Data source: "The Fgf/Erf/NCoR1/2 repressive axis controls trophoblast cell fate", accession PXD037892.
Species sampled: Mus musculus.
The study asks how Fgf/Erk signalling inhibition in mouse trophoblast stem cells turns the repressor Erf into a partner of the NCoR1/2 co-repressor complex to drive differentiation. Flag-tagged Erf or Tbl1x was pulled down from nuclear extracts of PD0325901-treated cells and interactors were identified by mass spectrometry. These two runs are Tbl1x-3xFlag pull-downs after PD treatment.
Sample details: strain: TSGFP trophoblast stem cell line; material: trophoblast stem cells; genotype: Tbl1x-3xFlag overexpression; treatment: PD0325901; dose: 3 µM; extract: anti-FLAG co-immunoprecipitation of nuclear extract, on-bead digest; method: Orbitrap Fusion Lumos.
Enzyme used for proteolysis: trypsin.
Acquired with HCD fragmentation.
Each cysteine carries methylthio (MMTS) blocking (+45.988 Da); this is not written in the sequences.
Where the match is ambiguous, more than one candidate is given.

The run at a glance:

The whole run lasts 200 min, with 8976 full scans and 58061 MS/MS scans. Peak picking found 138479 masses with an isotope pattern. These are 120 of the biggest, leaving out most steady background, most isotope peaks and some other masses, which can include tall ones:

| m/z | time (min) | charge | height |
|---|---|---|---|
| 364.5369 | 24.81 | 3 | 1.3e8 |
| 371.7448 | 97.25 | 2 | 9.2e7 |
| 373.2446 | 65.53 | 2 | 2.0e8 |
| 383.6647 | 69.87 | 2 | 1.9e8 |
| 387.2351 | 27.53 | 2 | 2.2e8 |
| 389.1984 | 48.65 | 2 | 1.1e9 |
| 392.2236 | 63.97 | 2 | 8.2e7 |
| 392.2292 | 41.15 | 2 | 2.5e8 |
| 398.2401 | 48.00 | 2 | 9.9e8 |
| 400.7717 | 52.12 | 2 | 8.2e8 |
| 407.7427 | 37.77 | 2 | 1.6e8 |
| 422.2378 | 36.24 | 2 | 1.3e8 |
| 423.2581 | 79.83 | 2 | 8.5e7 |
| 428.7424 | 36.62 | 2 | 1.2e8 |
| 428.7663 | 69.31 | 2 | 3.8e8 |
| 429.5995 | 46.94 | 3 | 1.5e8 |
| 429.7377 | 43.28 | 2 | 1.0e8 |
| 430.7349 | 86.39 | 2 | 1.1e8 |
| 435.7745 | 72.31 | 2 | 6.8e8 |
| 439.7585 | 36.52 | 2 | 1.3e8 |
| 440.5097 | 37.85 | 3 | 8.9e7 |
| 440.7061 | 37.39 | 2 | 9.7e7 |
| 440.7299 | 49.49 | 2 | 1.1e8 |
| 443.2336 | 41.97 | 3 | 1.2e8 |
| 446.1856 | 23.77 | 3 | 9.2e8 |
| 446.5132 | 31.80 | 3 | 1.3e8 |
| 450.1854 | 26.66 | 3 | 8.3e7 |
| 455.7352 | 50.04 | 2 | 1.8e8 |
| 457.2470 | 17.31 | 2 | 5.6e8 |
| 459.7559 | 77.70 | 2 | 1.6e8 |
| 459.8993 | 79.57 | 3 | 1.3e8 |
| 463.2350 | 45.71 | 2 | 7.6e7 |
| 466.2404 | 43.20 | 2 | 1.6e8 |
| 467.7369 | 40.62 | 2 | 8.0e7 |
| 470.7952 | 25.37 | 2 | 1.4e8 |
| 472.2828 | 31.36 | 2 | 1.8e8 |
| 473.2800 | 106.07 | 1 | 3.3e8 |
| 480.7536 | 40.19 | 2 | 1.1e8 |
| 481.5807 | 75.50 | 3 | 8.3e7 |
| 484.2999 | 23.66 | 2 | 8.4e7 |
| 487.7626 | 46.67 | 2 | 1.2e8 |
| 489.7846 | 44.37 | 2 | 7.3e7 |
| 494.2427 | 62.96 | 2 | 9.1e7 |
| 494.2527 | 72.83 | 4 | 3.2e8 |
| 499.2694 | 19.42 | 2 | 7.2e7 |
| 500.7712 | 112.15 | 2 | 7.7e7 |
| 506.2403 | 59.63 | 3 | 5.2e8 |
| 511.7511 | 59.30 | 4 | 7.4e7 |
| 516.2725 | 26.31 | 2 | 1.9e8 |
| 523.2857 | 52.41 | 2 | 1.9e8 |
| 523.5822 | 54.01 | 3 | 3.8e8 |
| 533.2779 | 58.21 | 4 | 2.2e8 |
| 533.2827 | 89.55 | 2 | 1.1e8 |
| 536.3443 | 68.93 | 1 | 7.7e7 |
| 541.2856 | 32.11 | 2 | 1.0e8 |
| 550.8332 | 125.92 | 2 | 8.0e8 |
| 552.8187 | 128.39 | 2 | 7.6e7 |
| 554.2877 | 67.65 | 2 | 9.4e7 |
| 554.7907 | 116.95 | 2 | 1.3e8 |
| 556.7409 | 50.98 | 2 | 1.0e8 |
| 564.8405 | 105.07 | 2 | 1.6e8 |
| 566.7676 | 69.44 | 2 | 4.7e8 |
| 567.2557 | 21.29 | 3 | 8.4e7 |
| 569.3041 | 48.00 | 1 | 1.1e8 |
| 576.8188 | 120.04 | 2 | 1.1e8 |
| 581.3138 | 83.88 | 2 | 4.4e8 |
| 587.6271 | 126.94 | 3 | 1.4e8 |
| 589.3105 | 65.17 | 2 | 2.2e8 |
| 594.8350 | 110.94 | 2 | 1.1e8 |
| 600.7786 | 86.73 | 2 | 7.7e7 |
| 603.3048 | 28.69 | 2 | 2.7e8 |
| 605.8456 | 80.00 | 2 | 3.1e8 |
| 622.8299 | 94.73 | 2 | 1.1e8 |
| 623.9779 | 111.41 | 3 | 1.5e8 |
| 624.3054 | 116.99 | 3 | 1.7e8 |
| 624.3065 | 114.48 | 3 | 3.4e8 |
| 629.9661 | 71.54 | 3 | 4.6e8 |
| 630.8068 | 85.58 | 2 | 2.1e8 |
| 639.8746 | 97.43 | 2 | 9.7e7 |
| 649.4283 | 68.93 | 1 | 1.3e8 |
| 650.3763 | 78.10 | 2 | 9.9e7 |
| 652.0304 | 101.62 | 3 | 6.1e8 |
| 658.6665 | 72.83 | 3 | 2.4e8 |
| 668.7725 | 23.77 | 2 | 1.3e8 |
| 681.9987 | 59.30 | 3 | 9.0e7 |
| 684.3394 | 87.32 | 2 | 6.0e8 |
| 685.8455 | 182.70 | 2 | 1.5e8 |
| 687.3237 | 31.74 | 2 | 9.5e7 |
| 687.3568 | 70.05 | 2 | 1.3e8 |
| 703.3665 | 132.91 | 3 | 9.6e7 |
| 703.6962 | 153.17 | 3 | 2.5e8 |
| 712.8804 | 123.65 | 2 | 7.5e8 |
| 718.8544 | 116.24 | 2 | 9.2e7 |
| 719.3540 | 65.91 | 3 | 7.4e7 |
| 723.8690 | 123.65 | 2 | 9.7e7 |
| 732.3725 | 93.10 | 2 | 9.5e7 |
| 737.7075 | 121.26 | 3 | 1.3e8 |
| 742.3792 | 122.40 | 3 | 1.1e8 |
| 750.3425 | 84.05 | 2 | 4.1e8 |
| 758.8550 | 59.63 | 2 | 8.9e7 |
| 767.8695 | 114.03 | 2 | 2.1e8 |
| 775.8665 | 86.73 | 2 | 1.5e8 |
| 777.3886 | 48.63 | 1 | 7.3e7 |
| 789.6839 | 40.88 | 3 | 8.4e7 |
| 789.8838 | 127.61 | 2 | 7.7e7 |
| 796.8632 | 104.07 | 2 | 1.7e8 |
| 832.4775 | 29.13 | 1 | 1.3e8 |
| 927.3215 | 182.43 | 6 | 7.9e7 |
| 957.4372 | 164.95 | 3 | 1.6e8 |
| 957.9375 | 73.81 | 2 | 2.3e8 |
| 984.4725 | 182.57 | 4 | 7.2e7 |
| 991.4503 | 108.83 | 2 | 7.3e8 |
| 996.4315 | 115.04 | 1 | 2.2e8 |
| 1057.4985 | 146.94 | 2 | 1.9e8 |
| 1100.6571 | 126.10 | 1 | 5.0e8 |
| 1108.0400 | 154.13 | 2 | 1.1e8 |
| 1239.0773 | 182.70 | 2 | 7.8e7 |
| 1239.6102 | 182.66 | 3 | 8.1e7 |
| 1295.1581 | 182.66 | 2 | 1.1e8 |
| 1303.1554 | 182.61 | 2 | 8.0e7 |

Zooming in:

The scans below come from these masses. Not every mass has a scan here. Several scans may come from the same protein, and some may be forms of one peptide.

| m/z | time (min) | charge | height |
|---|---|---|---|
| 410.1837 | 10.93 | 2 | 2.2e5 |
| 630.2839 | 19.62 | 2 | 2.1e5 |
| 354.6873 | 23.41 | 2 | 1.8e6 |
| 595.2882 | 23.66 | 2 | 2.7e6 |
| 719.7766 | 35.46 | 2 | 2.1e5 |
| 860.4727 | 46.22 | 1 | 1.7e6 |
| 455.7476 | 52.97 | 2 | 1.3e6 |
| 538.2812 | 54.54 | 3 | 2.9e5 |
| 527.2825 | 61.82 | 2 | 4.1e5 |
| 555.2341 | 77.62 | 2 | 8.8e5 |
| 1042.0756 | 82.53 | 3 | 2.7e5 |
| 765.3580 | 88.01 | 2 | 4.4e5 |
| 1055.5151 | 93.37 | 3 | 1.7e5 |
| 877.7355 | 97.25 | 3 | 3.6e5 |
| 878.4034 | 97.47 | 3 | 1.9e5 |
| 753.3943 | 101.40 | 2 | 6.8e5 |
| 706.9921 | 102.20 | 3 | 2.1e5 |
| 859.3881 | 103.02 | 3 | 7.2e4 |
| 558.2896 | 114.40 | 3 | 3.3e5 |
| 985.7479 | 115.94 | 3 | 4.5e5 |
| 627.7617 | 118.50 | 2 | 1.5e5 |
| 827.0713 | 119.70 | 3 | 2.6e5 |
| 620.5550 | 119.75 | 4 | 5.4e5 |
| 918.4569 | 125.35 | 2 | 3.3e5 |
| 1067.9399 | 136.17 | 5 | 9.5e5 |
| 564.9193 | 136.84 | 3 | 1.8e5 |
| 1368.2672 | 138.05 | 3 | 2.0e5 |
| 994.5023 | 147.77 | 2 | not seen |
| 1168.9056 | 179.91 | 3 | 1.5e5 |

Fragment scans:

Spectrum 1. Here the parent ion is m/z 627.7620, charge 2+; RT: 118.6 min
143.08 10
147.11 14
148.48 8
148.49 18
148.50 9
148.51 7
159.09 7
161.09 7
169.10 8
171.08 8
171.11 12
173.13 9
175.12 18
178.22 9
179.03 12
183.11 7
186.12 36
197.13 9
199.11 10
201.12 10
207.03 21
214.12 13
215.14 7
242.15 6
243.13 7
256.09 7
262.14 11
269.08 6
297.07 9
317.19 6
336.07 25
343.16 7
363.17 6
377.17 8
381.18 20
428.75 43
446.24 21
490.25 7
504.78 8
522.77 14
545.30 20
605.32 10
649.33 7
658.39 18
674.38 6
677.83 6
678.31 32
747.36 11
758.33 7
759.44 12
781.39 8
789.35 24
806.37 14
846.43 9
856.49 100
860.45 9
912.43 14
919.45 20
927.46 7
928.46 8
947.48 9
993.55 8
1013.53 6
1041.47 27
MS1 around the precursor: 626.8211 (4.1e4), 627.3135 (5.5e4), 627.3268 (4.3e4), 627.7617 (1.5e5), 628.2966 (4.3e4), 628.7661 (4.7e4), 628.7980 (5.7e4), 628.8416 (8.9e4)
Top hit: GCEIQGMLDDK (high)
Source protein: RNA helicase aquarius (Aqr, Q8CFQ3)
Labelled peaks: 147.11 [y1] | 179.03 [a2] | 207.03 [b2] | 262.14 [y2] | 336.07 [b3] | 377.17 [y3] | 490.25 [y4] | 678.31 [y6] | 789.35 [y7-17] | 806.37 [y7] | 919.45 [y8]
Another precursor seems to contribute: NVEMFMNIEK, 2+, precursor 627.80. Ions: 214.12 [b2] | 343.16 [b3] | 781.39 [y6] | 912.43 [y7] | 1041.47 [y8]

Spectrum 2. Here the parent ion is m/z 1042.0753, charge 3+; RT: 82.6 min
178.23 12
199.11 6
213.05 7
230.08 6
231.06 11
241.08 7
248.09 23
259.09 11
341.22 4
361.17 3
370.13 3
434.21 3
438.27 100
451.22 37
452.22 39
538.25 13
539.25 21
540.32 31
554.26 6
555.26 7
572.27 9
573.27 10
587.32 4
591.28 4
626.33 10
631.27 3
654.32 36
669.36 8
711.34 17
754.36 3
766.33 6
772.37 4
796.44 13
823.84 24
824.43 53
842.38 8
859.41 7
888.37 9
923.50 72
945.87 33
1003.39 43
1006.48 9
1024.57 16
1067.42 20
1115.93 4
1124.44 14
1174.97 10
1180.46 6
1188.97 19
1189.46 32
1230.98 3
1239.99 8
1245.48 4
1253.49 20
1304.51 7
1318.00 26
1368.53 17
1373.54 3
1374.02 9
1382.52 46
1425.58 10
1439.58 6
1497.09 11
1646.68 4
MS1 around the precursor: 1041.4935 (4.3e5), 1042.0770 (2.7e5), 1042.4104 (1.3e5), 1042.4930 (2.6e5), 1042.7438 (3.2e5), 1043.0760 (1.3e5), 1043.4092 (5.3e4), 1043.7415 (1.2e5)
Top hit: SREEEEEDEERLDEDDQNEEEEIDN (high)
Source protein: DNA polymerase epsilon subunit 3 (Pole3, A0A0R4J091)
Labelled peaks: 230.08 [y2-18] | 231.06 [y2-17] | 248.09 [y2] | 361.17 [y3] | 631.27 [b5] | 766.33 [b12(2+)] | 823.84 [b13(2+)] | 888.37 [b14(2+)] | 945.87 [b15(2+)] | 1003.39 [b16(2+)] | 1067.42 [b17(2+)] | 1115.93 [b18-17(2+)] | 1124.44 [b18(2+)] | 1180.46 [b19-17(2+)] | 1188.97 [b19(2+)] | 1253.49 [b20(2+)] | 1318.00 [b21(2+)] | 1373.54 [b22-18(2+)] | 1374.02 [b22-17(2+)] | 1382.52 [b22(2+)] | 1646.68 [b13]

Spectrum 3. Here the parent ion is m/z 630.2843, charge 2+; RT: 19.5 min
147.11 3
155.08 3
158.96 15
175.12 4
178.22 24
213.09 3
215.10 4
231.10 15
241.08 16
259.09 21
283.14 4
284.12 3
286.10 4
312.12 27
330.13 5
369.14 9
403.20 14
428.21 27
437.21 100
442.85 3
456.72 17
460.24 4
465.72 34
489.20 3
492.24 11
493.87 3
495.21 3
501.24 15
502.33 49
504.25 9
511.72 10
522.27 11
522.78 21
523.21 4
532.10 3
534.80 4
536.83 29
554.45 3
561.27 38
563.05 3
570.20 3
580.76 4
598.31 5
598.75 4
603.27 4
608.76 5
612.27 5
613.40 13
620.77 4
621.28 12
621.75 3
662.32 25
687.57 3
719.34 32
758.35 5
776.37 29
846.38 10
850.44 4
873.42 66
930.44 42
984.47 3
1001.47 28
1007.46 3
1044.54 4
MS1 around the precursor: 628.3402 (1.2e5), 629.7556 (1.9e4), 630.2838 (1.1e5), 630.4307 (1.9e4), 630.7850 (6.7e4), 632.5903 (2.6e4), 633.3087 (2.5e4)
Top hit: EEAGPGGTGTGGNR (high)
Source protein: Splicing factor, suppressor of white-apricot homolog (Sfswap, Q3USH5)
Labelled peaks: 155.08 [int GP] | 175.12 [y1] | 231.10 [a2] | 241.08 [b2-18] | 259.09 [b2] | 283.14 [int AGPG] | 312.12 [b3-18] | 330.13 [b3] | 369.14 [b4-18] | 403.20 [y4] | 428.21 [y10-18(2+)] | 437.21 [y10(2+)] | 456.72 [y11-18(2+)] | 465.72 [y11(2+)] | 492.24 [y12-18(2+)] | 501.24 [y12(2+)] | 504.25 [y5] | 523.21 [b6-18] | 561.27 [y6] | 621.28 [parent-18(2+)] | 662.32 [y7] | 719.34 [y8] | 758.35 [y9-18] | 776.37 [y9] | 873.42 [y10] | 930.44 [y11] | 1001.47 [y12]

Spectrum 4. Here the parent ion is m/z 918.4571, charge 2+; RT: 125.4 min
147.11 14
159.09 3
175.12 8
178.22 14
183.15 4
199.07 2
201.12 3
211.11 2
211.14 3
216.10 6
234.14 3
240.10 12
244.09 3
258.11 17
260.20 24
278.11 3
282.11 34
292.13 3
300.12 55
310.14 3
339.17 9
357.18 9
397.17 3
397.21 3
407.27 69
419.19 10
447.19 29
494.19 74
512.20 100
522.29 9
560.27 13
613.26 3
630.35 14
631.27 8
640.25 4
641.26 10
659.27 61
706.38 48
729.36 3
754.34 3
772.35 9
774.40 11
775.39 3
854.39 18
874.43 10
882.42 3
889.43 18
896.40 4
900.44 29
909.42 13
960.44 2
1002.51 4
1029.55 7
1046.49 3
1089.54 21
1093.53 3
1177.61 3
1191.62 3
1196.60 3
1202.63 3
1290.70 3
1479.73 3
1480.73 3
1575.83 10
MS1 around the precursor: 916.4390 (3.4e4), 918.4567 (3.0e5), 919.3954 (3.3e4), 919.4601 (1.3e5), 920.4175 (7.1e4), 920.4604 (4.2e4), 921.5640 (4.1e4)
Top hit: EQVYNISIN(deam)GSPLADSK (high)
Source protein: Borealin (Cdca8, Q8BHX3)
Labelled peaks: 147.11 [y1] | 234.14 [y2] | 240.10 [b2-18] | 258.11 [b2] | 339.17 [b3-18] | 357.18 [b3] | 630.35 [y6] | 729.36 [b6-18] | 774.40 [y8] | 889.43 [y9] | 1002.51 [y10] | 1089.54 [y11] | 1202.63 [y12] | 1479.73 [y14] | 1480.73 [y14 13C]

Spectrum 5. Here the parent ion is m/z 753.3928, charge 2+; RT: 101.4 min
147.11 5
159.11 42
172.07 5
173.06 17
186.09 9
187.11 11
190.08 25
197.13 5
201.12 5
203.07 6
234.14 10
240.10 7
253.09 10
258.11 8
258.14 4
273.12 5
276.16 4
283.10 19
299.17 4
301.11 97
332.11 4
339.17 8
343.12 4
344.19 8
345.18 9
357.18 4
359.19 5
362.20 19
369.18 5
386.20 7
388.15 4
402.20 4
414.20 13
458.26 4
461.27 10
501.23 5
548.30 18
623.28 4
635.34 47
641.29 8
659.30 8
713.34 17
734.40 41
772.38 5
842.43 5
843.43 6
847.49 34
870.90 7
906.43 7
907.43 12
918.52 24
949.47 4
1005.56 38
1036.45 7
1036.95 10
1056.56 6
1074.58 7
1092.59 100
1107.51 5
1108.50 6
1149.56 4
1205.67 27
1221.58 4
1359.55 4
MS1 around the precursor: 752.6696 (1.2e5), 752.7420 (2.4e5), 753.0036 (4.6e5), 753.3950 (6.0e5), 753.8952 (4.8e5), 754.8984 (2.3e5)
Top hit: DGQISSAIVSSVQSK (high)
Source protein: Splicing factor, suppressor of white-apricot homolog (Sfswap, Q3USH5)
Labelled peaks: 147.11 [y1] | 159.11 [int VS-28] | 173.06 [b2] | 186.09 [int GQ] | 187.11 [int VS] | 201.12 [int IS] | 234.14 [y2] | 273.12 [a3] | 283.10 [b3-18] | 299.17 [int GQI] | 301.11 [b3] | 344.19 [y3-18] | 345.18 [y3-17] | 359.19 [y7-17(2+)] | 362.20 [y3] | 386.20 [a4] | 402.20 [int SSVQ] | 414.20 [b4] | 461.27 [y4] | 501.23 [b5] | 548.30 [y5] | 635.34 [y6] | 641.29 [b7-18] | 659.30 [b7] | 734.40 [y7] | 772.38 [b8] | 847.49 [y8] | 918.52 [y9] | 1005.56 [y10] | 1074.58 [y11-18] | 1092.59 [y11] | 1205.67 [y12]

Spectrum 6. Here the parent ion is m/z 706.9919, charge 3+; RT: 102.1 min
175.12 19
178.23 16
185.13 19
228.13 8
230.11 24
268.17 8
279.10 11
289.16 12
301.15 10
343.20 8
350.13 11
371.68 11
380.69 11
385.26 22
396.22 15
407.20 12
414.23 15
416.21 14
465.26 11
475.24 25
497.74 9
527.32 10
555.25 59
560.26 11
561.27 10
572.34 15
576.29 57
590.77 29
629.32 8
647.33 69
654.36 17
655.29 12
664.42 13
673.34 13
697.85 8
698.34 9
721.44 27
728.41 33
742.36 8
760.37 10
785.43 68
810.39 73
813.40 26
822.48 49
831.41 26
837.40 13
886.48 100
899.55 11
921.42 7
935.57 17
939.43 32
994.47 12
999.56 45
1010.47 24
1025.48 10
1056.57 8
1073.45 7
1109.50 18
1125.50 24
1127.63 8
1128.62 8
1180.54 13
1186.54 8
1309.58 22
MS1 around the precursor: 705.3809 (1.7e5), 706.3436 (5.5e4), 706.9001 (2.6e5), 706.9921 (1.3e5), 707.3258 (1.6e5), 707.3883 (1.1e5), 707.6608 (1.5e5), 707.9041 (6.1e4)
Top hit: GHLHDLSAYDAEYATWNR (high)
Source protein: Splicing factor, suppressor of white-apricot homolog (Sfswap, Q3USH5)
Labelled peaks: 175.12 [y1] | 279.10 [int YD] | 289.16 [y2] | 350.13 [int AYD] | 371.68 [b7-18(2+)] | 380.69 [b7(2+)] | 407.20 [b8-18(2+)] | 416.21 [b8(2+)] | 475.24 [y3] | 497.74 [b9(2+)] | 555.25 [b10(2+)] | 560.26 [b5] | 576.29 [y4] | 590.77 [b11(2+)] | 629.32 [y5-18] | 647.33 [y5] | 655.29 [b12(2+)] | 673.34 [b6] | 742.36 [b7-18] | 760.37 [b7] | 810.39 [y6] | 813.40 [b8-18] | 831.41 [b8] | 921.42 [y7-18] | 939.43 [y7] | 994.47 [b9] | 1010.47 [y8] | 1109.50 [b10] | 1125.50 [y9] | 1180.54 [b11] | 1309.58 [b12]
Another precursor seems to contribute: LATQLTGPVM(ox)PIR, 2+, precursor 706.90. Ions: 185.13 [b2] | 385.26 [y3] | 414.23 [b4] | 527.32 [b5] | 728.41 [y6] | 785.43 [y7] | 886.48 [y8] | 999.56 [y9] | 1127.63 [y10]

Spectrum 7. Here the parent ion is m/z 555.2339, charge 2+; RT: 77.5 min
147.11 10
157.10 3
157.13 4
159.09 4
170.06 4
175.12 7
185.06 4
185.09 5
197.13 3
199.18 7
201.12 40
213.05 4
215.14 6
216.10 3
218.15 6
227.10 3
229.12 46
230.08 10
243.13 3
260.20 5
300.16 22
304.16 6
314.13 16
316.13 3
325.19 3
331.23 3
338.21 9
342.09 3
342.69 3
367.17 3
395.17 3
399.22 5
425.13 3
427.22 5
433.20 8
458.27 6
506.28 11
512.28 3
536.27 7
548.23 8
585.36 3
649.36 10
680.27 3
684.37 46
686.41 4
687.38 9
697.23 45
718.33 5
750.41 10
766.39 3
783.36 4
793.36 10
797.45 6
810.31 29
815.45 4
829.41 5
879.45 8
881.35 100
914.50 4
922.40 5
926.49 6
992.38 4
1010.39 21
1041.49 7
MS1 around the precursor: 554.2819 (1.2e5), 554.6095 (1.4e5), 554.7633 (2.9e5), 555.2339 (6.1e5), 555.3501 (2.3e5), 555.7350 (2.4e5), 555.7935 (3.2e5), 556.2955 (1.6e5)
Top hit: VEALCDEER (high)
Source protein: Splicing factor, suppressor of white-apricot homolog (Sfswap, Q3USH5)
Labelled peaks: 175.12 [y1] | 201.12 [a2] | 229.12 [b2] | 300.16 [b3] | 304.16 [y2] | 433.20 [y3] | 548.23 [y4] | 697.23 [y5] | 810.31 [y6] | 881.35 [y7] | 992.38 [y8-18] | 1010.39 [y8]
Another precursor seems to contribute: DNETLM(ox)ELK, 2+, precursor 554.76. Ions: 147.11 [y1] | 230.08 [b2] | 260.20 [y2] | 536.27 [y4] | 649.36 [y5] | 750.41 [y6] | 879.45 [y7]

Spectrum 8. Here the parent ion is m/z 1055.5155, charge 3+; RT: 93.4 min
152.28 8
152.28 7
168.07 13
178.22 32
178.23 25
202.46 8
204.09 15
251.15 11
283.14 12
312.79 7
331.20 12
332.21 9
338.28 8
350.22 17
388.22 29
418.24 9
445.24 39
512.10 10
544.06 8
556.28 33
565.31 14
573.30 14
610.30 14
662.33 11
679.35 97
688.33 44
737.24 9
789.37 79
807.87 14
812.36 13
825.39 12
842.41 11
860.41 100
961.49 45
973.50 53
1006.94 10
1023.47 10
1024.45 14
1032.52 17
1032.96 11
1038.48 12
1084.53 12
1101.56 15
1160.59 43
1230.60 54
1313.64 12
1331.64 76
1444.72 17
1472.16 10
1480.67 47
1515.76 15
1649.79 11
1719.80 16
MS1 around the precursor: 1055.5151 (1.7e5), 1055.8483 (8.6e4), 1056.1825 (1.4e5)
Top hit: HLVTNNPGQAQQSDSAAITEQLATDQGGPSK picked at isotope +1 (high)
Source protein: Protein SLX4IP (Slx4ip, Q9D7Y9)
Labelled peaks: 251.15 [b2] | 283.14 [int PGQ] | 331.20 [y3] | 332.21 [b3-18] | 350.22 [b3] | 388.22 [y4] | 445.24 [y5] | 556.28 [y6-17] | 565.31 [b5] | 573.30 [y6] | 610.30 [int PGQAQQ] | 662.33 [b6-17] | 679.35 [b6] | 688.33 [y7] | 789.37 [y8] | 842.41 [y9-18] | 860.41 [y9] | 961.49 [b9] | 973.50 [y10] | 1023.47 [b20-17(2+)] | 1032.52 [b10] | 1084.53 [y11-17] | 1101.56 [y11] | 1160.59 [b11] | 1230.60 [y12] | 1313.64 [y13-18] | 1331.64 [y13] | 1444.72 [y14] | 1515.76 [y15] | 1719.80 [b17]

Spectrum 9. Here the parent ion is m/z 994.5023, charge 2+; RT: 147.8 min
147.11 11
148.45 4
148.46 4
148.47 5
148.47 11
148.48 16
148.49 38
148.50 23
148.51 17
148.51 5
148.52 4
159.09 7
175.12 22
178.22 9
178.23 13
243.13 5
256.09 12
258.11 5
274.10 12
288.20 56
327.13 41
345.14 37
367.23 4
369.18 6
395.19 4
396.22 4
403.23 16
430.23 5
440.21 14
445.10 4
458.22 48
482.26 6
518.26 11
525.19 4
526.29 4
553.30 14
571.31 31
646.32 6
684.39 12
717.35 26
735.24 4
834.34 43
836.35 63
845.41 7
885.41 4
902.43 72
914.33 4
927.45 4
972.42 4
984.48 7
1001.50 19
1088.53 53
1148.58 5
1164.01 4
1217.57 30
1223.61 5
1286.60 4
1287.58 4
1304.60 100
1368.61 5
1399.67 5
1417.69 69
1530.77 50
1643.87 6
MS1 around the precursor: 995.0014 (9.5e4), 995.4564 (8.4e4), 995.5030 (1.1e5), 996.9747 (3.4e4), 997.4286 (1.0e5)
Top hit: DASAILLSESVGQAQDDIR (high)
Source protein: Protein SLX4IP (Slx4ip, Q9D7Y9)
Labelled peaks: 175.12 [y1] | 256.09 [b3-18] | 274.10 [b3] | 288.20 [y2] | 327.13 [b4-18] | 345.14 [b4] | 403.23 [y3] | 430.23 [a5] | 440.21 [b5-18] | 458.22 [b5] | 518.26 [y4] | 553.30 [b6-18] | 571.31 [b6] | 646.32 [y5] | 684.39 [b7] | 717.35 [y6] | 845.41 [y7] | 885.41 [y8-17] | 902.43 [y8] | 984.48 [y9-17] | 1001.50 [y9] | 1088.53 [y10] | 1217.57 [y11] | 1286.60 [y12-18] | 1287.58 [y12-17] | 1304.60 [y12] | 1417.69 [y13] | 1530.77 [y14] | 1643.87 [y15]

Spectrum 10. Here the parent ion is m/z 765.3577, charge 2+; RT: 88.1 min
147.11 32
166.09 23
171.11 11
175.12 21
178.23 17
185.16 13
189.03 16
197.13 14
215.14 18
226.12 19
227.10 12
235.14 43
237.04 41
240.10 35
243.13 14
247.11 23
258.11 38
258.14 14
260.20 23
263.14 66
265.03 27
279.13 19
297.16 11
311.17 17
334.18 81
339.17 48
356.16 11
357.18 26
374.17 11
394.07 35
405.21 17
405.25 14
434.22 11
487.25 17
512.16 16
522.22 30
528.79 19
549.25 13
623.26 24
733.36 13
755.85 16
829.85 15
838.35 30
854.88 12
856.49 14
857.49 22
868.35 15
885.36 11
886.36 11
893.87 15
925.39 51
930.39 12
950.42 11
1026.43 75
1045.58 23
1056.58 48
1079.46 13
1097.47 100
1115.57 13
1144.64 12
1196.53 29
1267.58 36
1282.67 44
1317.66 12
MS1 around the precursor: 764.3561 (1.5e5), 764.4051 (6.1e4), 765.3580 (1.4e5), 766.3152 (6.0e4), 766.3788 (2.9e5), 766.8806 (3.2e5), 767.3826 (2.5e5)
Top hit: VYAVATSTNTPCTR (high)
Source protein: Cleavage and polyadenylation specificity factor subunit 1 (Cpsf1, Q9EPU4)
Labelled peaks: 175.12 [y1] | 235.14 [a2] | 263.14 [b2] | 334.18 [b3] | 405.21 [int YAVA] | 522.22 [y4] | 623.26 [y5] | 838.35 [y7] | 925.39 [y8] | 1026.43 [y9] | 1079.46 [y10-18] | 1097.47 [y10] | 1196.53 [y11] | 1267.58 [y12]

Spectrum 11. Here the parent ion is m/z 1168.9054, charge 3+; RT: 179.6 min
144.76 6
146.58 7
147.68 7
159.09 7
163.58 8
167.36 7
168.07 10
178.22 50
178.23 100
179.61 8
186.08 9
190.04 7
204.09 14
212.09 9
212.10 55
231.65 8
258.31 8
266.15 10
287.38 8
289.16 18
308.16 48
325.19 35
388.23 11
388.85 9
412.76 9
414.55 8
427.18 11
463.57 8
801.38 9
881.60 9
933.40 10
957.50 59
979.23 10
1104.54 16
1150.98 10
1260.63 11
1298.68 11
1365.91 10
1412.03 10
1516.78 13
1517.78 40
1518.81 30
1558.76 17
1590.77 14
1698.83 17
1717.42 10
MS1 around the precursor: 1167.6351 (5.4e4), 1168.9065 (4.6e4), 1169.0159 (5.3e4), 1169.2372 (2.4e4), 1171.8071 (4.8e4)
Top hit: NPLPEAEVGKLEESTFGVEDTGVM(ox)PCPLLVGGR picked at isotope +2 (low)
Source protein: Splicing factor, suppressor of white-apricot homolog (Sfswap, Q3USH5), if the peptide is right
Labelled peaks: 212.10 [b2] | 289.16 [y3] | 308.16 [b3-17] | 325.19 [b3] | 388.23 [y4] | 427.18 [int PEAE] | 957.50 [y9] | 1104.54 [y10] | 1260.63 [y12]

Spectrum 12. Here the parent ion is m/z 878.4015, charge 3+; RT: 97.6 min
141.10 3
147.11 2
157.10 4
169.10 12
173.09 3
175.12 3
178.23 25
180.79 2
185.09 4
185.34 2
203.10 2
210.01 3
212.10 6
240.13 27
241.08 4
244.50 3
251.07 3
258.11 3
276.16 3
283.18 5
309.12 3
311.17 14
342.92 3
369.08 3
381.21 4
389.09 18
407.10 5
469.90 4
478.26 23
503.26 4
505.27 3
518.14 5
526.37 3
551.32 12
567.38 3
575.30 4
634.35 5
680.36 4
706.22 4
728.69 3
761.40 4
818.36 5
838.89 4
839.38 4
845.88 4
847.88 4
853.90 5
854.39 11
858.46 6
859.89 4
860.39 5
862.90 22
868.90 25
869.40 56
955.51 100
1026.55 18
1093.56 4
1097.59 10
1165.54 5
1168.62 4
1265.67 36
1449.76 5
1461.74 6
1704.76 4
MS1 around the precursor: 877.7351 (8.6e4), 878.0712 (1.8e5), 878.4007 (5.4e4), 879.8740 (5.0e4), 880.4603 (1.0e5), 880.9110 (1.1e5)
Top hit: ECQESTSSVANPSPAAAPPSVAVEEK picked at isotope +2 (fairly high); or ECQESTSSVAN(deam)PSPAAAPPSVAVEEK picked at isotope +1 (very low)
Deamidation and a 13C precursor both add about 1 Da.
Source protein: Splicing factor, suppressor of white-apricot homolog (Sfswap, Q3USH5)
Labelled peaks for the leading candidate: 141.10 [int PA-28] | 147.11 [y1] | 157.10 [int PS-28] | 169.10 [int PA] | 185.09 [int PS] | 203.10 [y3(2+)] | 212.10 [int NP] | 240.13 [int PAA] | 258.11 [int QE] | 276.16 [y2] | 311.17 [int PAAA] | 381.21 [y7(2+)] | 389.09 [b3-18] | 407.10 [b3] | 478.26 [y9(2+)] | 505.27 [y10-17(2+)] | 518.14 [b4-18] | 551.32 [int PPSVAV] | 575.30 [y5] | 706.22 [b6-18] | 761.40 [y7] | 858.46 [y8] | 955.51 [y9] | 1026.55 [y10] | 1097.59 [y11] | 1168.62 [y12] | 1265.67 [y13] | 1449.76 [y15]

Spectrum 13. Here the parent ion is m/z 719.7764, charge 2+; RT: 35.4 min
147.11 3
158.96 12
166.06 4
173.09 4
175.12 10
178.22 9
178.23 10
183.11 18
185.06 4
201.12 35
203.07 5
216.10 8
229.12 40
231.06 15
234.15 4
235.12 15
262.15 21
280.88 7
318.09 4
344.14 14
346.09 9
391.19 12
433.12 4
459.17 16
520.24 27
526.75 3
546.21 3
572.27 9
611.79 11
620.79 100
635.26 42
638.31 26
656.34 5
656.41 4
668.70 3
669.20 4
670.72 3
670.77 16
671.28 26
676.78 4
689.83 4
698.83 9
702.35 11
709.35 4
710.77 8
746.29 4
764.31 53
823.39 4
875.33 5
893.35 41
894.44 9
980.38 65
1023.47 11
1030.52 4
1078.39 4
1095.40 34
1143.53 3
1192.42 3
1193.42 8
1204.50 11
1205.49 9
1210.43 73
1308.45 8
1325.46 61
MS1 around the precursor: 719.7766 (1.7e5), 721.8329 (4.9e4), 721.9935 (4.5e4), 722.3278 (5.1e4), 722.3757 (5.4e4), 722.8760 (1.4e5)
Top hit: LDDDSEEDEESR (high)
Source protein: Splicing factor, suppressor of white-apricot homolog (Sfswap, Q3USH5)
Labelled peaks: 175.12 [y1] | 185.06 [int DS-18] | 201.12 [a2] | 203.07 [int DS] | 229.12 [b2] | 231.06 [int DD] | 262.15 [y2] | 318.09 [int DDS] | 344.14 [b3] | 346.09 [int DDD] | 391.19 [y3] | 433.12 [int DDDS] | 459.17 [b4] | 520.24 [y4] | 546.21 [b5] | 635.26 [y5] | 710.77 [parent-18(2+)] | 746.29 [y6-18] | 764.31 [y6] | 875.33 [y7-18] | 893.35 [y7] | 980.38 [y8] | 1078.39 [y9-17] | 1095.40 [y9] | 1192.42 [y10-18] | 1210.43 [y10] | 1325.46 [y11]

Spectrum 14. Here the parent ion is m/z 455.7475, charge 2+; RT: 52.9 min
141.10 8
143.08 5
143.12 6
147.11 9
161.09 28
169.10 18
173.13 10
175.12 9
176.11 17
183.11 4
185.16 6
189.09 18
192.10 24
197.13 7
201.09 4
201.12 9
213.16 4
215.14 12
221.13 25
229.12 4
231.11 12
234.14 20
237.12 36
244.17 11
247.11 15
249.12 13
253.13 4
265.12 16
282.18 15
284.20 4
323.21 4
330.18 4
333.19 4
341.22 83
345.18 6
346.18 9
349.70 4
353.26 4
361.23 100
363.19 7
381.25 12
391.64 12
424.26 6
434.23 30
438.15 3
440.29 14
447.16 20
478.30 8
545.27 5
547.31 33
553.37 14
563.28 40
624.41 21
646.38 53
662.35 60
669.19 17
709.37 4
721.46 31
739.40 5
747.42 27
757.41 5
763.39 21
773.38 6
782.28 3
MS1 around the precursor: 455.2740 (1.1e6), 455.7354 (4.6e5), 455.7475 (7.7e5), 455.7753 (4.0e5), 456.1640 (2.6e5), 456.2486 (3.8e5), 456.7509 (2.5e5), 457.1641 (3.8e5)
Top hit: YTVLAESK (high)
Source protein: Splicing factor, suppressor of white-apricot homolog (Sfswap, Q3USH5)
Labelled peaks: 147.11 [y1] | 234.14 [y2] | 237.12 [a2] | 247.11 [b2-18] | 265.12 [b2] | 284.20 [int VLA] | 345.18 [y3-18] | 346.18 [b3-18] | 363.19 [y3] | 547.31 [y5] | 646.38 [y6] | 747.42 [y7]
Another precursor seems to contribute: TSPAIVPPK, 2+, precursor 455.27. Ions: 189.09 [b2] | 244.17 [y2] | 341.22 [y3] | 440.29 [y4] | 553.37 [y5] | 624.41 [y6] | 721.46 [y7]

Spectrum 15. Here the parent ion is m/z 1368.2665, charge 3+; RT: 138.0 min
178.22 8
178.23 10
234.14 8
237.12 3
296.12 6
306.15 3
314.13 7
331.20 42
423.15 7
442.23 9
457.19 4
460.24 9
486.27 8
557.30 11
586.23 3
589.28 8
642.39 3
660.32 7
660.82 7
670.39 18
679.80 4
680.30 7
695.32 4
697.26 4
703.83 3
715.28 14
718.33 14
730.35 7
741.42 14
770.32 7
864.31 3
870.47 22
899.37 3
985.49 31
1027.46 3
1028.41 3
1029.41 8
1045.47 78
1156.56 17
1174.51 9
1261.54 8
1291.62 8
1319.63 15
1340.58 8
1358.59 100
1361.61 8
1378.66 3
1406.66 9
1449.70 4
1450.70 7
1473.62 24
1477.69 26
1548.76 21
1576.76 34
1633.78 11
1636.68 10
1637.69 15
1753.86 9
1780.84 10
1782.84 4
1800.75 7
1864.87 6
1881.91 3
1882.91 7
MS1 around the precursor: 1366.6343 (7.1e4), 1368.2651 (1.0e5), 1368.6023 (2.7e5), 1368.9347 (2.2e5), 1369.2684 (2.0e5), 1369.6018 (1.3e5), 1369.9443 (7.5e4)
Top hit: RLSEALAEDGNYSAVGFTYGSDYYDPSEPTEEEEPSK (high)
Source protein: Splicing factor, suppressor of white-apricot homolog (Sfswap, Q3USH5)
Labelled peaks: 234.14 [y2] | 296.12 [int PSE-18] | 306.15 [int GFT] | 314.13 [int PSE] | 331.20 [y3] | 423.15 [int YGSD] | 442.23 [y4-18] | 457.19 [int EPTE] | 460.24 [y4] | 486.27 [b4] | 557.30 [b5] | 589.28 [y5] | 642.39 [a6] | 660.32 [b12(2+)] | 660.82 [b12(2+) 13C] | 670.39 [b6] | 679.80 [y12(2+)] | 695.32 [b13-17(2+)] | 703.83 [b13(2+)] | 715.28 [int PTEEEE] | 718.33 [y6] | 730.35 [b14-18(2+)] | 741.42 [b7] | 870.47 [b8] | 985.49 [b9] | 1027.46 [y9-18] | 1045.47 [y9] | 1156.56 [b11] | 1174.51 [y10] | 1261.54 [y11] | 1291.62 [a12] | 1319.63 [b12] | 1340.58 [y12-18] | 1358.59 [y12] | 1378.66 [a13] | 1406.66 [b13] | 1449.70 [a14] | 1473.62 [y13] | 1477.69 [b14] | 1548.76 [a15] | 1576.76 [b15] | 1633.78 [b16] | 1636.68 [y14] | 1637.69 [y14 13C] | 1780.84 [b17] | 1800.75 [y33-17(2+)] | 1864.87 [b18-17] | 1881.91 [b18] | 1882.91 [b18 13C]

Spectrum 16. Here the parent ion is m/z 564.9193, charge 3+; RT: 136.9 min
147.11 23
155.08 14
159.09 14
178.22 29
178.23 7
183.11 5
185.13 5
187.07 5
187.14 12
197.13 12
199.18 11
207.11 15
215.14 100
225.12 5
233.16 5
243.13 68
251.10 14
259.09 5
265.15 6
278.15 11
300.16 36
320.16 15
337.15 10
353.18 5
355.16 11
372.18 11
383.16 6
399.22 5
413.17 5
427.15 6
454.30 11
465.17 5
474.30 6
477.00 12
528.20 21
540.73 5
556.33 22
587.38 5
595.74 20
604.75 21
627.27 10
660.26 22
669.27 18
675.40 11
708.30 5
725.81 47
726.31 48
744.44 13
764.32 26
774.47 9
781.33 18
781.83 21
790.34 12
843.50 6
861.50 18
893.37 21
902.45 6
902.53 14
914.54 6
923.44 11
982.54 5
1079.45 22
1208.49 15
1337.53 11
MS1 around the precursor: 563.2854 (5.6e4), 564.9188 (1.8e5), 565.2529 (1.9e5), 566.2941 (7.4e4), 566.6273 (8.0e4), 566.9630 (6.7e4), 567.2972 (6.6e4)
Top hit: IELEEWEHVTCMK (high)
Source protein: Cleavage and polyadenylation specificity factor subunit 1 (Cpsf1, Q9EPU4)
Labelled peaks: 147.11 [y1] | 159.09 [imm. W] | 215.14 [a2] | 225.12 [b2-18] | 243.13 [b2] | 259.09 [int EE] | 278.15 [y2] | 372.18 [int ELE] | 427.15 [y3] | 528.20 [y4] | 595.74 [y9-18(2+)] | 604.75 [y9(2+)] | 627.27 [y5] | 660.26 [y10-18(2+)] | 669.27 [y10(2+)] | 708.30 [b11(2+)] | 725.81 [y11(2+)] | 726.31 [y11(2+) 13C] | 764.32 [y6] | 781.33 [y12-18(2+)] | 781.83 [y12-18(2+) 13C] | 790.34 [y12(2+)] | 893.37 [y7] | 1079.45 [y8] | 1208.49 [y9] | 1337.53 [y10]

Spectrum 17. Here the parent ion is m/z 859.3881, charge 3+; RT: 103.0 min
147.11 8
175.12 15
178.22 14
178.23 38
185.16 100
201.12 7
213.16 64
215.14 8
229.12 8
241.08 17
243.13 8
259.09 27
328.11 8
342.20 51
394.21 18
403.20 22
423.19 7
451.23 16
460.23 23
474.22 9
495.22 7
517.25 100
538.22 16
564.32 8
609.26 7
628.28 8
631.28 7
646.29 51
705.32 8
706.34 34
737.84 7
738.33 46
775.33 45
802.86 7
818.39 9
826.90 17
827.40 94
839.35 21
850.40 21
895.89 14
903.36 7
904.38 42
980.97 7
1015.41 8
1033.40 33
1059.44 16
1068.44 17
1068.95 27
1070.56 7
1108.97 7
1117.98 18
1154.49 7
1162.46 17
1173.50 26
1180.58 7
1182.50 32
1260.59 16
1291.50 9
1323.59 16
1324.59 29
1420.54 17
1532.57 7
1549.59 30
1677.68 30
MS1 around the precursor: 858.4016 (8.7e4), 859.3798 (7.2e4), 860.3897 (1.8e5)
Top hit: VIEVEESIKEEEEEEEEGGGGGGR (high)
Source protein: Borealin (Cdca8, Q8BHX3)
Labelled peaks: 175.12 [y1] | 185.16 [a2] | 201.12 [int SI] | 213.16 [b2] | 215.14 [int IE-28] | 229.12 [int EV] | 241.08 [int EE-18] | 243.13 [int IE] | 259.09 [int EE] | 342.20 [b3] | 403.20 [y5] | 460.23 [y6] | 517.25 [y7] | 628.28 [y8-18] | 646.29 [y8] | 775.33 [y9] | 839.35 [y16(2+)] | 895.89 [y17(2+)] | 904.38 [y10] | 1015.41 [y11-18] | 1059.44 [y20-18(2+)] | 1068.44 [y20(2+)] | 1068.95 [y20(2+) 13C] | 1108.97 [y21-18(2+)] | 1117.98 [y21(2+)] | 1162.46 [y12] | 1173.50 [y22-18(2+)] | 1182.50 [y22(2+)] | 1291.50 [y13] | 1420.54 [y14] | 1532.57 [y15-17] | 1549.59 [y15] | 1677.68 [y16]

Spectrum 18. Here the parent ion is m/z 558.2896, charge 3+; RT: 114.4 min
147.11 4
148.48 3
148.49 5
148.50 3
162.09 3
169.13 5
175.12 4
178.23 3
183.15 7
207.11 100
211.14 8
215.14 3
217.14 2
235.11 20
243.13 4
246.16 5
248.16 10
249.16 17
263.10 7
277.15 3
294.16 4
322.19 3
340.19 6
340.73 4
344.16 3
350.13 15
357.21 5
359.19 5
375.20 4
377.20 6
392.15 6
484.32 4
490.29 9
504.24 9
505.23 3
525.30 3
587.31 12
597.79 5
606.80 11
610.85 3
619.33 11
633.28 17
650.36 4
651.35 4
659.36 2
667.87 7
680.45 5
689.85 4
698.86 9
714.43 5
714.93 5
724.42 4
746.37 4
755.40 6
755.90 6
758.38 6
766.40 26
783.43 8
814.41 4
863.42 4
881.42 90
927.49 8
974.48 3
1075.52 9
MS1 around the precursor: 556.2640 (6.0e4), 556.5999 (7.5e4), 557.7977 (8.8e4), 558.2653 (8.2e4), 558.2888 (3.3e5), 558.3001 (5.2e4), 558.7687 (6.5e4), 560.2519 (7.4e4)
Top hit: YLALHTDLLEEEAR (high)
Source protein: Splicing factor, suppressor of white-apricot homolog (Sfswap, Q3USH5)
Labelled peaks: 175.12 [y1] | 246.16 [y2] | 249.16 [a2] | 277.15 [b2] | 322.19 [int ALH] | 375.20 [y3] | 504.24 [y4] | 597.79 [y10-18(2+)] | 606.80 [y10(2+)] | 633.28 [y5] | 689.85 [y12-18(2+)] | 698.86 [y12(2+)] | 746.37 [y6] | 755.40 [y13(2+)] | 755.90 [y13(2+) 13C] | 814.41 [b7] | 927.49 [b8] | 974.48 [y8] | 1075.52 [y9]
Another precursor seems to contribute: SFDFEIETK, 2+, precursor 558.27. Ions: 147.11 [y1] | 235.11 [b2] | 248.16 [y2] | 350.13 [b3] | 377.20 [y3] | 490.29 [y4] | 619.33 [y5] | 766.40 [y6] | 881.42 [y7]

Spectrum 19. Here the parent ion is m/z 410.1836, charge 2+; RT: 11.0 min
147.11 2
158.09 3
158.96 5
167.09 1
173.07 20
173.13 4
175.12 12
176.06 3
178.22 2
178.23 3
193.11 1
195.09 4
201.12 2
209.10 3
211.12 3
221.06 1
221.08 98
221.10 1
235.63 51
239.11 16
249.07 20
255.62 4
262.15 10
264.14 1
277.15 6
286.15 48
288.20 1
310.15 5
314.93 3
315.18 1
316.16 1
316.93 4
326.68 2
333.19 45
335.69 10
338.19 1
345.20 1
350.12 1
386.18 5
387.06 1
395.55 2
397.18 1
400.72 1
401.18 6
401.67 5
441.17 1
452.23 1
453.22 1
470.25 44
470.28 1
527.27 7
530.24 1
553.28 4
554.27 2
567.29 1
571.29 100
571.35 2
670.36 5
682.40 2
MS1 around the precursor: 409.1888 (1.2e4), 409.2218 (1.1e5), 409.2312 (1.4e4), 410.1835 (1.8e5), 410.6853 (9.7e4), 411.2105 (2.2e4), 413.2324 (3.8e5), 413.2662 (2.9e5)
Top hit: CVTHASR (high)
Source protein: Pumilio homolog 1 (Pum1, Q80U78) (or a close relative)
Labelled peaks: 158.09 [y1-17] | 173.13 [int VT-28] | 175.12 [y1] | 201.12 [int VT] | 209.10 [int HA] | 211.12 [int TH-28] | 221.08 [a2] | 221.10 [int TH-18] | 235.63 [y4(2+)] | 239.11 [int TH] | 249.07 [b2] | 262.15 [y2] | 277.15 [y5-18(2+)] | 286.15 [y5(2+)] | 310.15 [int THA] | 315.18 [y3-18] | 316.16 [y3-17] | 326.68 [y6-18(2+)] | 333.19 [y3] | 335.69 [y6(2+)] | 350.12 [b3] | 397.18 [int THAS] | 401.18 [parent-18(2+)] | 401.67 [parent-17(2+)] | 452.23 [y4-18] | 453.22 [y4-17] | 470.25 [y4] | 553.28 [y5-18] | 554.27 [y5-17] | 571.29 [y5] | 670.36 [y6]

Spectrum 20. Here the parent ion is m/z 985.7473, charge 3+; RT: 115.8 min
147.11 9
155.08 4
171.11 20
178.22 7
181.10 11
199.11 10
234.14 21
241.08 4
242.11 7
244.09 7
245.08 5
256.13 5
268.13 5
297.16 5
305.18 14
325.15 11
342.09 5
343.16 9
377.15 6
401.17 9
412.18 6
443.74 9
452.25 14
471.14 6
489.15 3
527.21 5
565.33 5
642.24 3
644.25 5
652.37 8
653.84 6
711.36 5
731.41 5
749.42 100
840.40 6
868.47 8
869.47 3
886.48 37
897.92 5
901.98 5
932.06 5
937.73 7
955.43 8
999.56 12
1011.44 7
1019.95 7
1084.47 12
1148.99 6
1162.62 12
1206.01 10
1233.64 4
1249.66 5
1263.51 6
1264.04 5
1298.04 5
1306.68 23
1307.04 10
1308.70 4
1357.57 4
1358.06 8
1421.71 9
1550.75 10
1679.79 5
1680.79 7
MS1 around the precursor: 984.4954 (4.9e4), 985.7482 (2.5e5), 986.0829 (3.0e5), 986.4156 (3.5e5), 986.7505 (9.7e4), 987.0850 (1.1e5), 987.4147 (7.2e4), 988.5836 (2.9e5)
Top hit: SGPTSDNEEEDDEEDGSYLHPSLFASK (high)
Source protein: Splicing factor, suppressor of white-apricot homolog (Sfswap, Q3USH5)
Labelled peaks: 147.11 [y1] | 155.08 [int GP] | 171.11 [int PT-28] | 181.10 [int PT-18] | 199.11 [int PT] | 234.14 [y2] | 242.11 [b3] | 244.09 [int NE] | 245.08 [int ED] | 256.13 [int GPT] | 305.18 [y3] | 325.15 [b4-18] | 343.16 [b4] | 401.17 [int PTSD] | 412.18 [b5-18] | 443.74 [y8(2+)] | 452.25 [y4] | 489.15 [int EEDD] | 527.21 [b6-18] | 565.33 [y5] | 642.24 [b7-17] | 644.25 [int PTSDNE] | 652.37 [y6] | 653.84 [y12(2+)] | 711.36 [y13(2+)] | 731.41 [y7-18] | 749.42 [y7] | 840.40 [y15(2+)] | 868.47 [y8-18] | 886.48 [y8] | 897.92 [y16(2+)] | 937.73 [y25(3+)] | 955.43 [y17(2+)] | 999.56 [y9] | 1011.44 [y18-17(2+)] | 1019.95 [y18(2+)] | 1084.47 [y19(2+)] | 1148.99 [y20(2+)] | 1162.62 [y10] | 1206.01 [y21(2+)] | 1249.66 [y11] | 1263.51 [y22(2+)] | 1298.04 [y23-18(2+)] | 1306.68 [y12] | 1307.04 [y23(2+)] | 1357.57 [y24(2+)] | 1358.06 [y24(2+) 13C] | 1421.71 [y13] | 1550.75 [y14] | 1679.79 [y15] | 1680.79 [y15 13C]

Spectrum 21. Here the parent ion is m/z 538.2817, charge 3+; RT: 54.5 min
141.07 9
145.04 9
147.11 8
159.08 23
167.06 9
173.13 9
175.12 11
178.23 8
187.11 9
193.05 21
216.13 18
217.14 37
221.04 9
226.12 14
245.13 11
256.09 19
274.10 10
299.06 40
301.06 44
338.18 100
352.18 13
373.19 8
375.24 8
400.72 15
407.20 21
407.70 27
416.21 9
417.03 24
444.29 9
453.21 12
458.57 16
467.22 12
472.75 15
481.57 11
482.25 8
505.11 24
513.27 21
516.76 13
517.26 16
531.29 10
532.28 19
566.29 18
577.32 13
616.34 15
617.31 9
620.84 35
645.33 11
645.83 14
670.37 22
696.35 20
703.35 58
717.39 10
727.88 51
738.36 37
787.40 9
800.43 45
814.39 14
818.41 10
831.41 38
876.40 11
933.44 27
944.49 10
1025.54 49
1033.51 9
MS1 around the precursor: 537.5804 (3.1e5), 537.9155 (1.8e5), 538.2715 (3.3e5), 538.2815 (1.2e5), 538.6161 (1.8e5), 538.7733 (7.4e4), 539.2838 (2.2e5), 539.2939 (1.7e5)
Top hit: GTDVSKPQPSGDLVGR (high)
Source protein: Protein SLX4IP (Slx4ip, Q9D7Y9)
Labelled peaks: 141.07 [b2-18] | 159.08 [b2] | 175.12 [y1] | 256.09 [b3-18] | 274.10 [b3] | 400.72 [y8(2+)] | 444.29 [y4] | 467.22 [int PQPSG] | 513.27 [y10(2+)] | 532.28 [parent-18(3+)] | 577.32 [y11(2+)] | 616.34 [y6] | 620.84 [y12(2+)] | 670.37 [y13(2+)] | 727.88 [y14(2+)] | 800.43 [y8] | 1025.54 [y10]
Another precursor seems to contribute: MLQHIDYR, 2+, precursor 538.27. Ions: 245.13 [b2] | 338.18 [y2] | 373.19 [b3] | 453.21 [y3] | 566.29 [y4] | 703.35 [y5] | 738.36 [b6] | 831.41 [y6] | 944.49 [y7]

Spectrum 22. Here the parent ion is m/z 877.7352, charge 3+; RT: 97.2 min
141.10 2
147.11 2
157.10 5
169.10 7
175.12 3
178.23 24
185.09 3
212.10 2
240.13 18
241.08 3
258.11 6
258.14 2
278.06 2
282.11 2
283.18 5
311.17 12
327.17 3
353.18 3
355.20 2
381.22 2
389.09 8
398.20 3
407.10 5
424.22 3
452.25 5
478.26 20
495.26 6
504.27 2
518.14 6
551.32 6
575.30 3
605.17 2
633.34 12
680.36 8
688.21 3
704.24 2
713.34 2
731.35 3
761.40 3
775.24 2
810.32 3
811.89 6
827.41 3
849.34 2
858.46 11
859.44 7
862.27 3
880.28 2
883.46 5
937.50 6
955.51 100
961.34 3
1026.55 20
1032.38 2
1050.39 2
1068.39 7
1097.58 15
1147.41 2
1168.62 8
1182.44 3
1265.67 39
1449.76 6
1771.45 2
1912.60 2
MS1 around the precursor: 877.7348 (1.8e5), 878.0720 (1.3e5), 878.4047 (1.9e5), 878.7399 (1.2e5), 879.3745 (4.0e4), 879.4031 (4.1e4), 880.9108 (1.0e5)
Top hit: ECQESTSSVANPSPAAAPPSVAVEEK (high)
Source protein: Splicing factor, suppressor of white-apricot homolog (Sfswap, Q3USH5)
Labelled peaks: 141.10 [int PA-28] | 147.11 [y1] | 157.10 [int PS-28] | 169.10 [int PA] | 185.09 [int PS] | 212.10 [int NP] | 240.13 [int PAA] | 258.11 [int QE] | 258.14 [y2-18] | 278.06 [int CQ] | 311.17 [int PAAA] | 327.17 [int SPAA] | 353.18 [int PSPA] | 355.20 [int PSVA] | 381.22 [int PPSV] | 389.09 [b3-18] | 407.10 [b3] | 424.22 [int PSPAA] | 452.25 [int PPSVA] | 478.26 [y9(2+)] | 495.26 [int PSPAAA] | 504.27 [y4] | 518.14 [b4-18] | 551.32 [int PPSVAV] | 575.30 [y5] | 605.17 [b5-18] | 633.34 [y13(2+)] | 761.40 [y7] | 858.46 [y8] | 880.28 [b8-18] | 937.50 [y9-18] | 955.51 [y9] | 1026.55 [y10] | 1050.39 [b10-18] | 1068.39 [b10] | 1097.58 [y11] | 1168.62 [y12] | 1182.44 [b11] | 1265.67 [y13] | 1449.76 [y15]

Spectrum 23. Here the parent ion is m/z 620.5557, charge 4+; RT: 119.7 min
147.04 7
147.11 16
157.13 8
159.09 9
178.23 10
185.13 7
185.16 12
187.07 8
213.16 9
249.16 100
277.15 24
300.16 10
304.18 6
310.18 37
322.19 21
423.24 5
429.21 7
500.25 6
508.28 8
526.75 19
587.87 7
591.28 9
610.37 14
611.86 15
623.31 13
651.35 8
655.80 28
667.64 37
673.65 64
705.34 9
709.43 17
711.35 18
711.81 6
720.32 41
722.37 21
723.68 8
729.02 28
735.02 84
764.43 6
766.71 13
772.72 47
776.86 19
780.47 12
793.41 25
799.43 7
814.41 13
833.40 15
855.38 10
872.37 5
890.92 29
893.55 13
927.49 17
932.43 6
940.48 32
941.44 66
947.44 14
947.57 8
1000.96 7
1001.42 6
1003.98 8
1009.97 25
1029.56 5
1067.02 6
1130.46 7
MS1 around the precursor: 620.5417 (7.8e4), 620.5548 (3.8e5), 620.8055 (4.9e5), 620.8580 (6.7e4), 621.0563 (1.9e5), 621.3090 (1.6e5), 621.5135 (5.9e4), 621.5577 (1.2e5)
Compared with scan 18, the neutral mass is about 806.35 Da heavier. The peaks in common include scan 18's b2, b7 and b8. Shifted by that mass, divided by the ion's charge: scan 18's y10(2+) to 1009.97 (y16(2+) here).
Top hit: YLALHTDLLEEEARQEEEYK (high)
Source protein: Splicing factor, suppressor of white-apricot homolog (Sfswap, Q3USH5)
Labelled peaks: 147.11 [y1] | 157.13 [int LA-28] | 185.13 [int LA] | 249.16 [a2] | 277.15 [b2] | 310.18 [y2] | 322.19 [int ALH] | 423.24 [int ALHT] | 526.75 [y8(2+)] | 591.28 [y9(2+)] | 655.80 [y10(2+)] | 673.65 [y16(3+)] | 711.35 [y17(3+)] | 720.32 [y11(2+)] | 735.02 [y18(3+)] | 772.72 [y19(3+)] | 776.86 [y12(2+)] | 814.41 [b7] | 833.40 [y13(2+)] | 890.92 [y14(2+)] | 927.49 [b8] | 932.43 [y15-18(2+)] | 941.44 [y15(2+)] | 1000.96 [y16-18(2+)] | 1009.97 [y16(2+)]

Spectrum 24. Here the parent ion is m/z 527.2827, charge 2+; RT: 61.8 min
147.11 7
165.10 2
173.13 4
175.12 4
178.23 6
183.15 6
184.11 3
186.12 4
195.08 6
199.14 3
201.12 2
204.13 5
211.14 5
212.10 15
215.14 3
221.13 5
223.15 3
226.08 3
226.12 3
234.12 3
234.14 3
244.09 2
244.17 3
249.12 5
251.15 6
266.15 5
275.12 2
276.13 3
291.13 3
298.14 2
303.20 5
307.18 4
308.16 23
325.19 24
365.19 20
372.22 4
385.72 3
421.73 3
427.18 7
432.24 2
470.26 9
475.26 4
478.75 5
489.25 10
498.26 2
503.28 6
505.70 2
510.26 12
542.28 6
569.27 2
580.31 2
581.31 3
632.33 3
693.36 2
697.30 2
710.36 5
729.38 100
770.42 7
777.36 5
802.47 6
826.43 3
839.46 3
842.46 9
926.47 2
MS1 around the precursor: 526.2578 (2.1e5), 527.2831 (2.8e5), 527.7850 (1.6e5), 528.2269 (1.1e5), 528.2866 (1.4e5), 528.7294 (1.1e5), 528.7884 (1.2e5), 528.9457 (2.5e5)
Top hit: NPLPEAEVGK (high)
Source protein: Splicing factor, suppressor of white-apricot homolog (Sfswap, Q3USH5)
Labelled peaks: 147.11 [y1] | 183.15 [int PL-28] | 184.11 [a2] | 186.12 [y2-18] | 195.08 [b2-17] | 204.13 [y2] | 211.14 [int PL] | 212.10 [b2] | 298.14 [int PEA] | 303.20 [y3] | 307.18 [b3-18] | 308.16 [b3-17] | 325.19 [b3] | 365.19 [y7(2+)] | 421.73 [y8(2+)] | 427.18 [int PEAE] | 432.24 [y4] | 470.26 [y9(2+)] | 503.28 [y5] | 632.33 [y6] | 729.38 [y7] | 842.46 [y8]

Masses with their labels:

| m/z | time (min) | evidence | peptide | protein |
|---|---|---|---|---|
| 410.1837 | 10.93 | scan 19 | CVTHASR | Pum1 (or a close relative) |
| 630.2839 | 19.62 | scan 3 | EEAGPGGTGTGGNR | Sfswap |
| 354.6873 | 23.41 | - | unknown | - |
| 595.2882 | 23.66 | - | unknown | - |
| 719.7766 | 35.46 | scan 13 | LDDDSEEDEESR | Sfswap |
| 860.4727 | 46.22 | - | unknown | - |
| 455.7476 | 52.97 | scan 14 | YTVLAESK | Sfswap |
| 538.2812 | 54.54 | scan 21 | GTDVSKPQPSGDLVGR | Slx4ip |
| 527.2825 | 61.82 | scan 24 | NPLPEAEVGK | Sfswap |
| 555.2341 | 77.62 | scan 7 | VEALCDEER | Sfswap |
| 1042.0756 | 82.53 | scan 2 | SREEEEEDEERLDEDDQNEEEEIDN | Pole3 |
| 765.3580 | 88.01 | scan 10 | VYAVATSTNTPCTR | Cpsf1 |
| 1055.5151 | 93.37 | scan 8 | HLVTNNPGQAQQSDSAAITEQLATDQGGPSK picked at isotope +1 | Slx4ip |
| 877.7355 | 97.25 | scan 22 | ECQESTSSVANPSPAAAPPSVAVEEK | Sfswap |
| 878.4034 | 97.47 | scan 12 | ECQESTSSVANPSPAAAPPSVAVEEK picked at isotope +2 | Sfswap |
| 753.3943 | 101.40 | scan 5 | DGQISSAIVSSVQSK | Sfswap |
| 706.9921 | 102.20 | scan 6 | GHLHDLSAYDAEYATWNR | Sfswap |
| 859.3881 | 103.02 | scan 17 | VIEVEESIKEEEEEEEEGGGGGGR | Cdca8 |
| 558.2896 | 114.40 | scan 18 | YLALHTDLLEEEAR | Sfswap |
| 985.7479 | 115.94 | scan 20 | SGPTSDNEEEDDEEDGSYLHPSLFASK | Sfswap |
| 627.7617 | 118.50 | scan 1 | GCEIQGMLDDK | Aqr |
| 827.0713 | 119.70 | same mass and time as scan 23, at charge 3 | YLALHTDLLEEEARQEEEYK | Sfswap |
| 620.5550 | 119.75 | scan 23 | YLALHTDLLEEEARQEEEYK | Sfswap |
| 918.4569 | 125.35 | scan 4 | EQVYNISIN(deam)GSPLADSK | Cdca8 |
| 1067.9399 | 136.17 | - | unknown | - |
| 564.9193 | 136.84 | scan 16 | IELEEWEHVTCMK | Cpsf1 |
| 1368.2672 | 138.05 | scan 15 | RLSEALAEDGNYSAVGFTYGSDYYDPSEPTEEEEPSK | Sfswap |
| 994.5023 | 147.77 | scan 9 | DASAILLSESVGQAQDDIR | Slx4ip |
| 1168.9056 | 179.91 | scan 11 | NPLPEAEVGKLEESTFGVEDTGVM(ox)PCPLLVGGR picked at isotope +2 (uncertain) | Sfswap, if the peptide is right |

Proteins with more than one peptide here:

- Scans 3, 5, 6, 7, 12, 13, 14, 15, 18, 20, 22, 23 and 24: 12 peptides of Splicing factor, suppressor of white-apricot homolog (Sfswap, Q3USH5). These scans cover residues 19-32, 78-95, 106-171, 265-272, 279-305, 597-634, 693-702 and 907-921 of its 945 residues. Scan 11 may belong here too.
- Scans 4 and 17: 2 peptides of Borealin (Cdca8, Q8BHX3). These scans cover residues 116-139 and 218-234 of its 289 residues.
- Scans 8, 9 and 21: 3 peptides of Protein SLX4IP (Slx4ip, Q9D7Y9). These scans cover residues 177-192, 206-224 and 366-396 of its 413 residues.
- Scans 10 and 16: 2 peptides of Cleavage and polyadenylation specificity factor subunit 1 (Cpsf1, Q9EPU4). These scans cover residues 1031-1044 and 1090-1102 of its 1441 residues.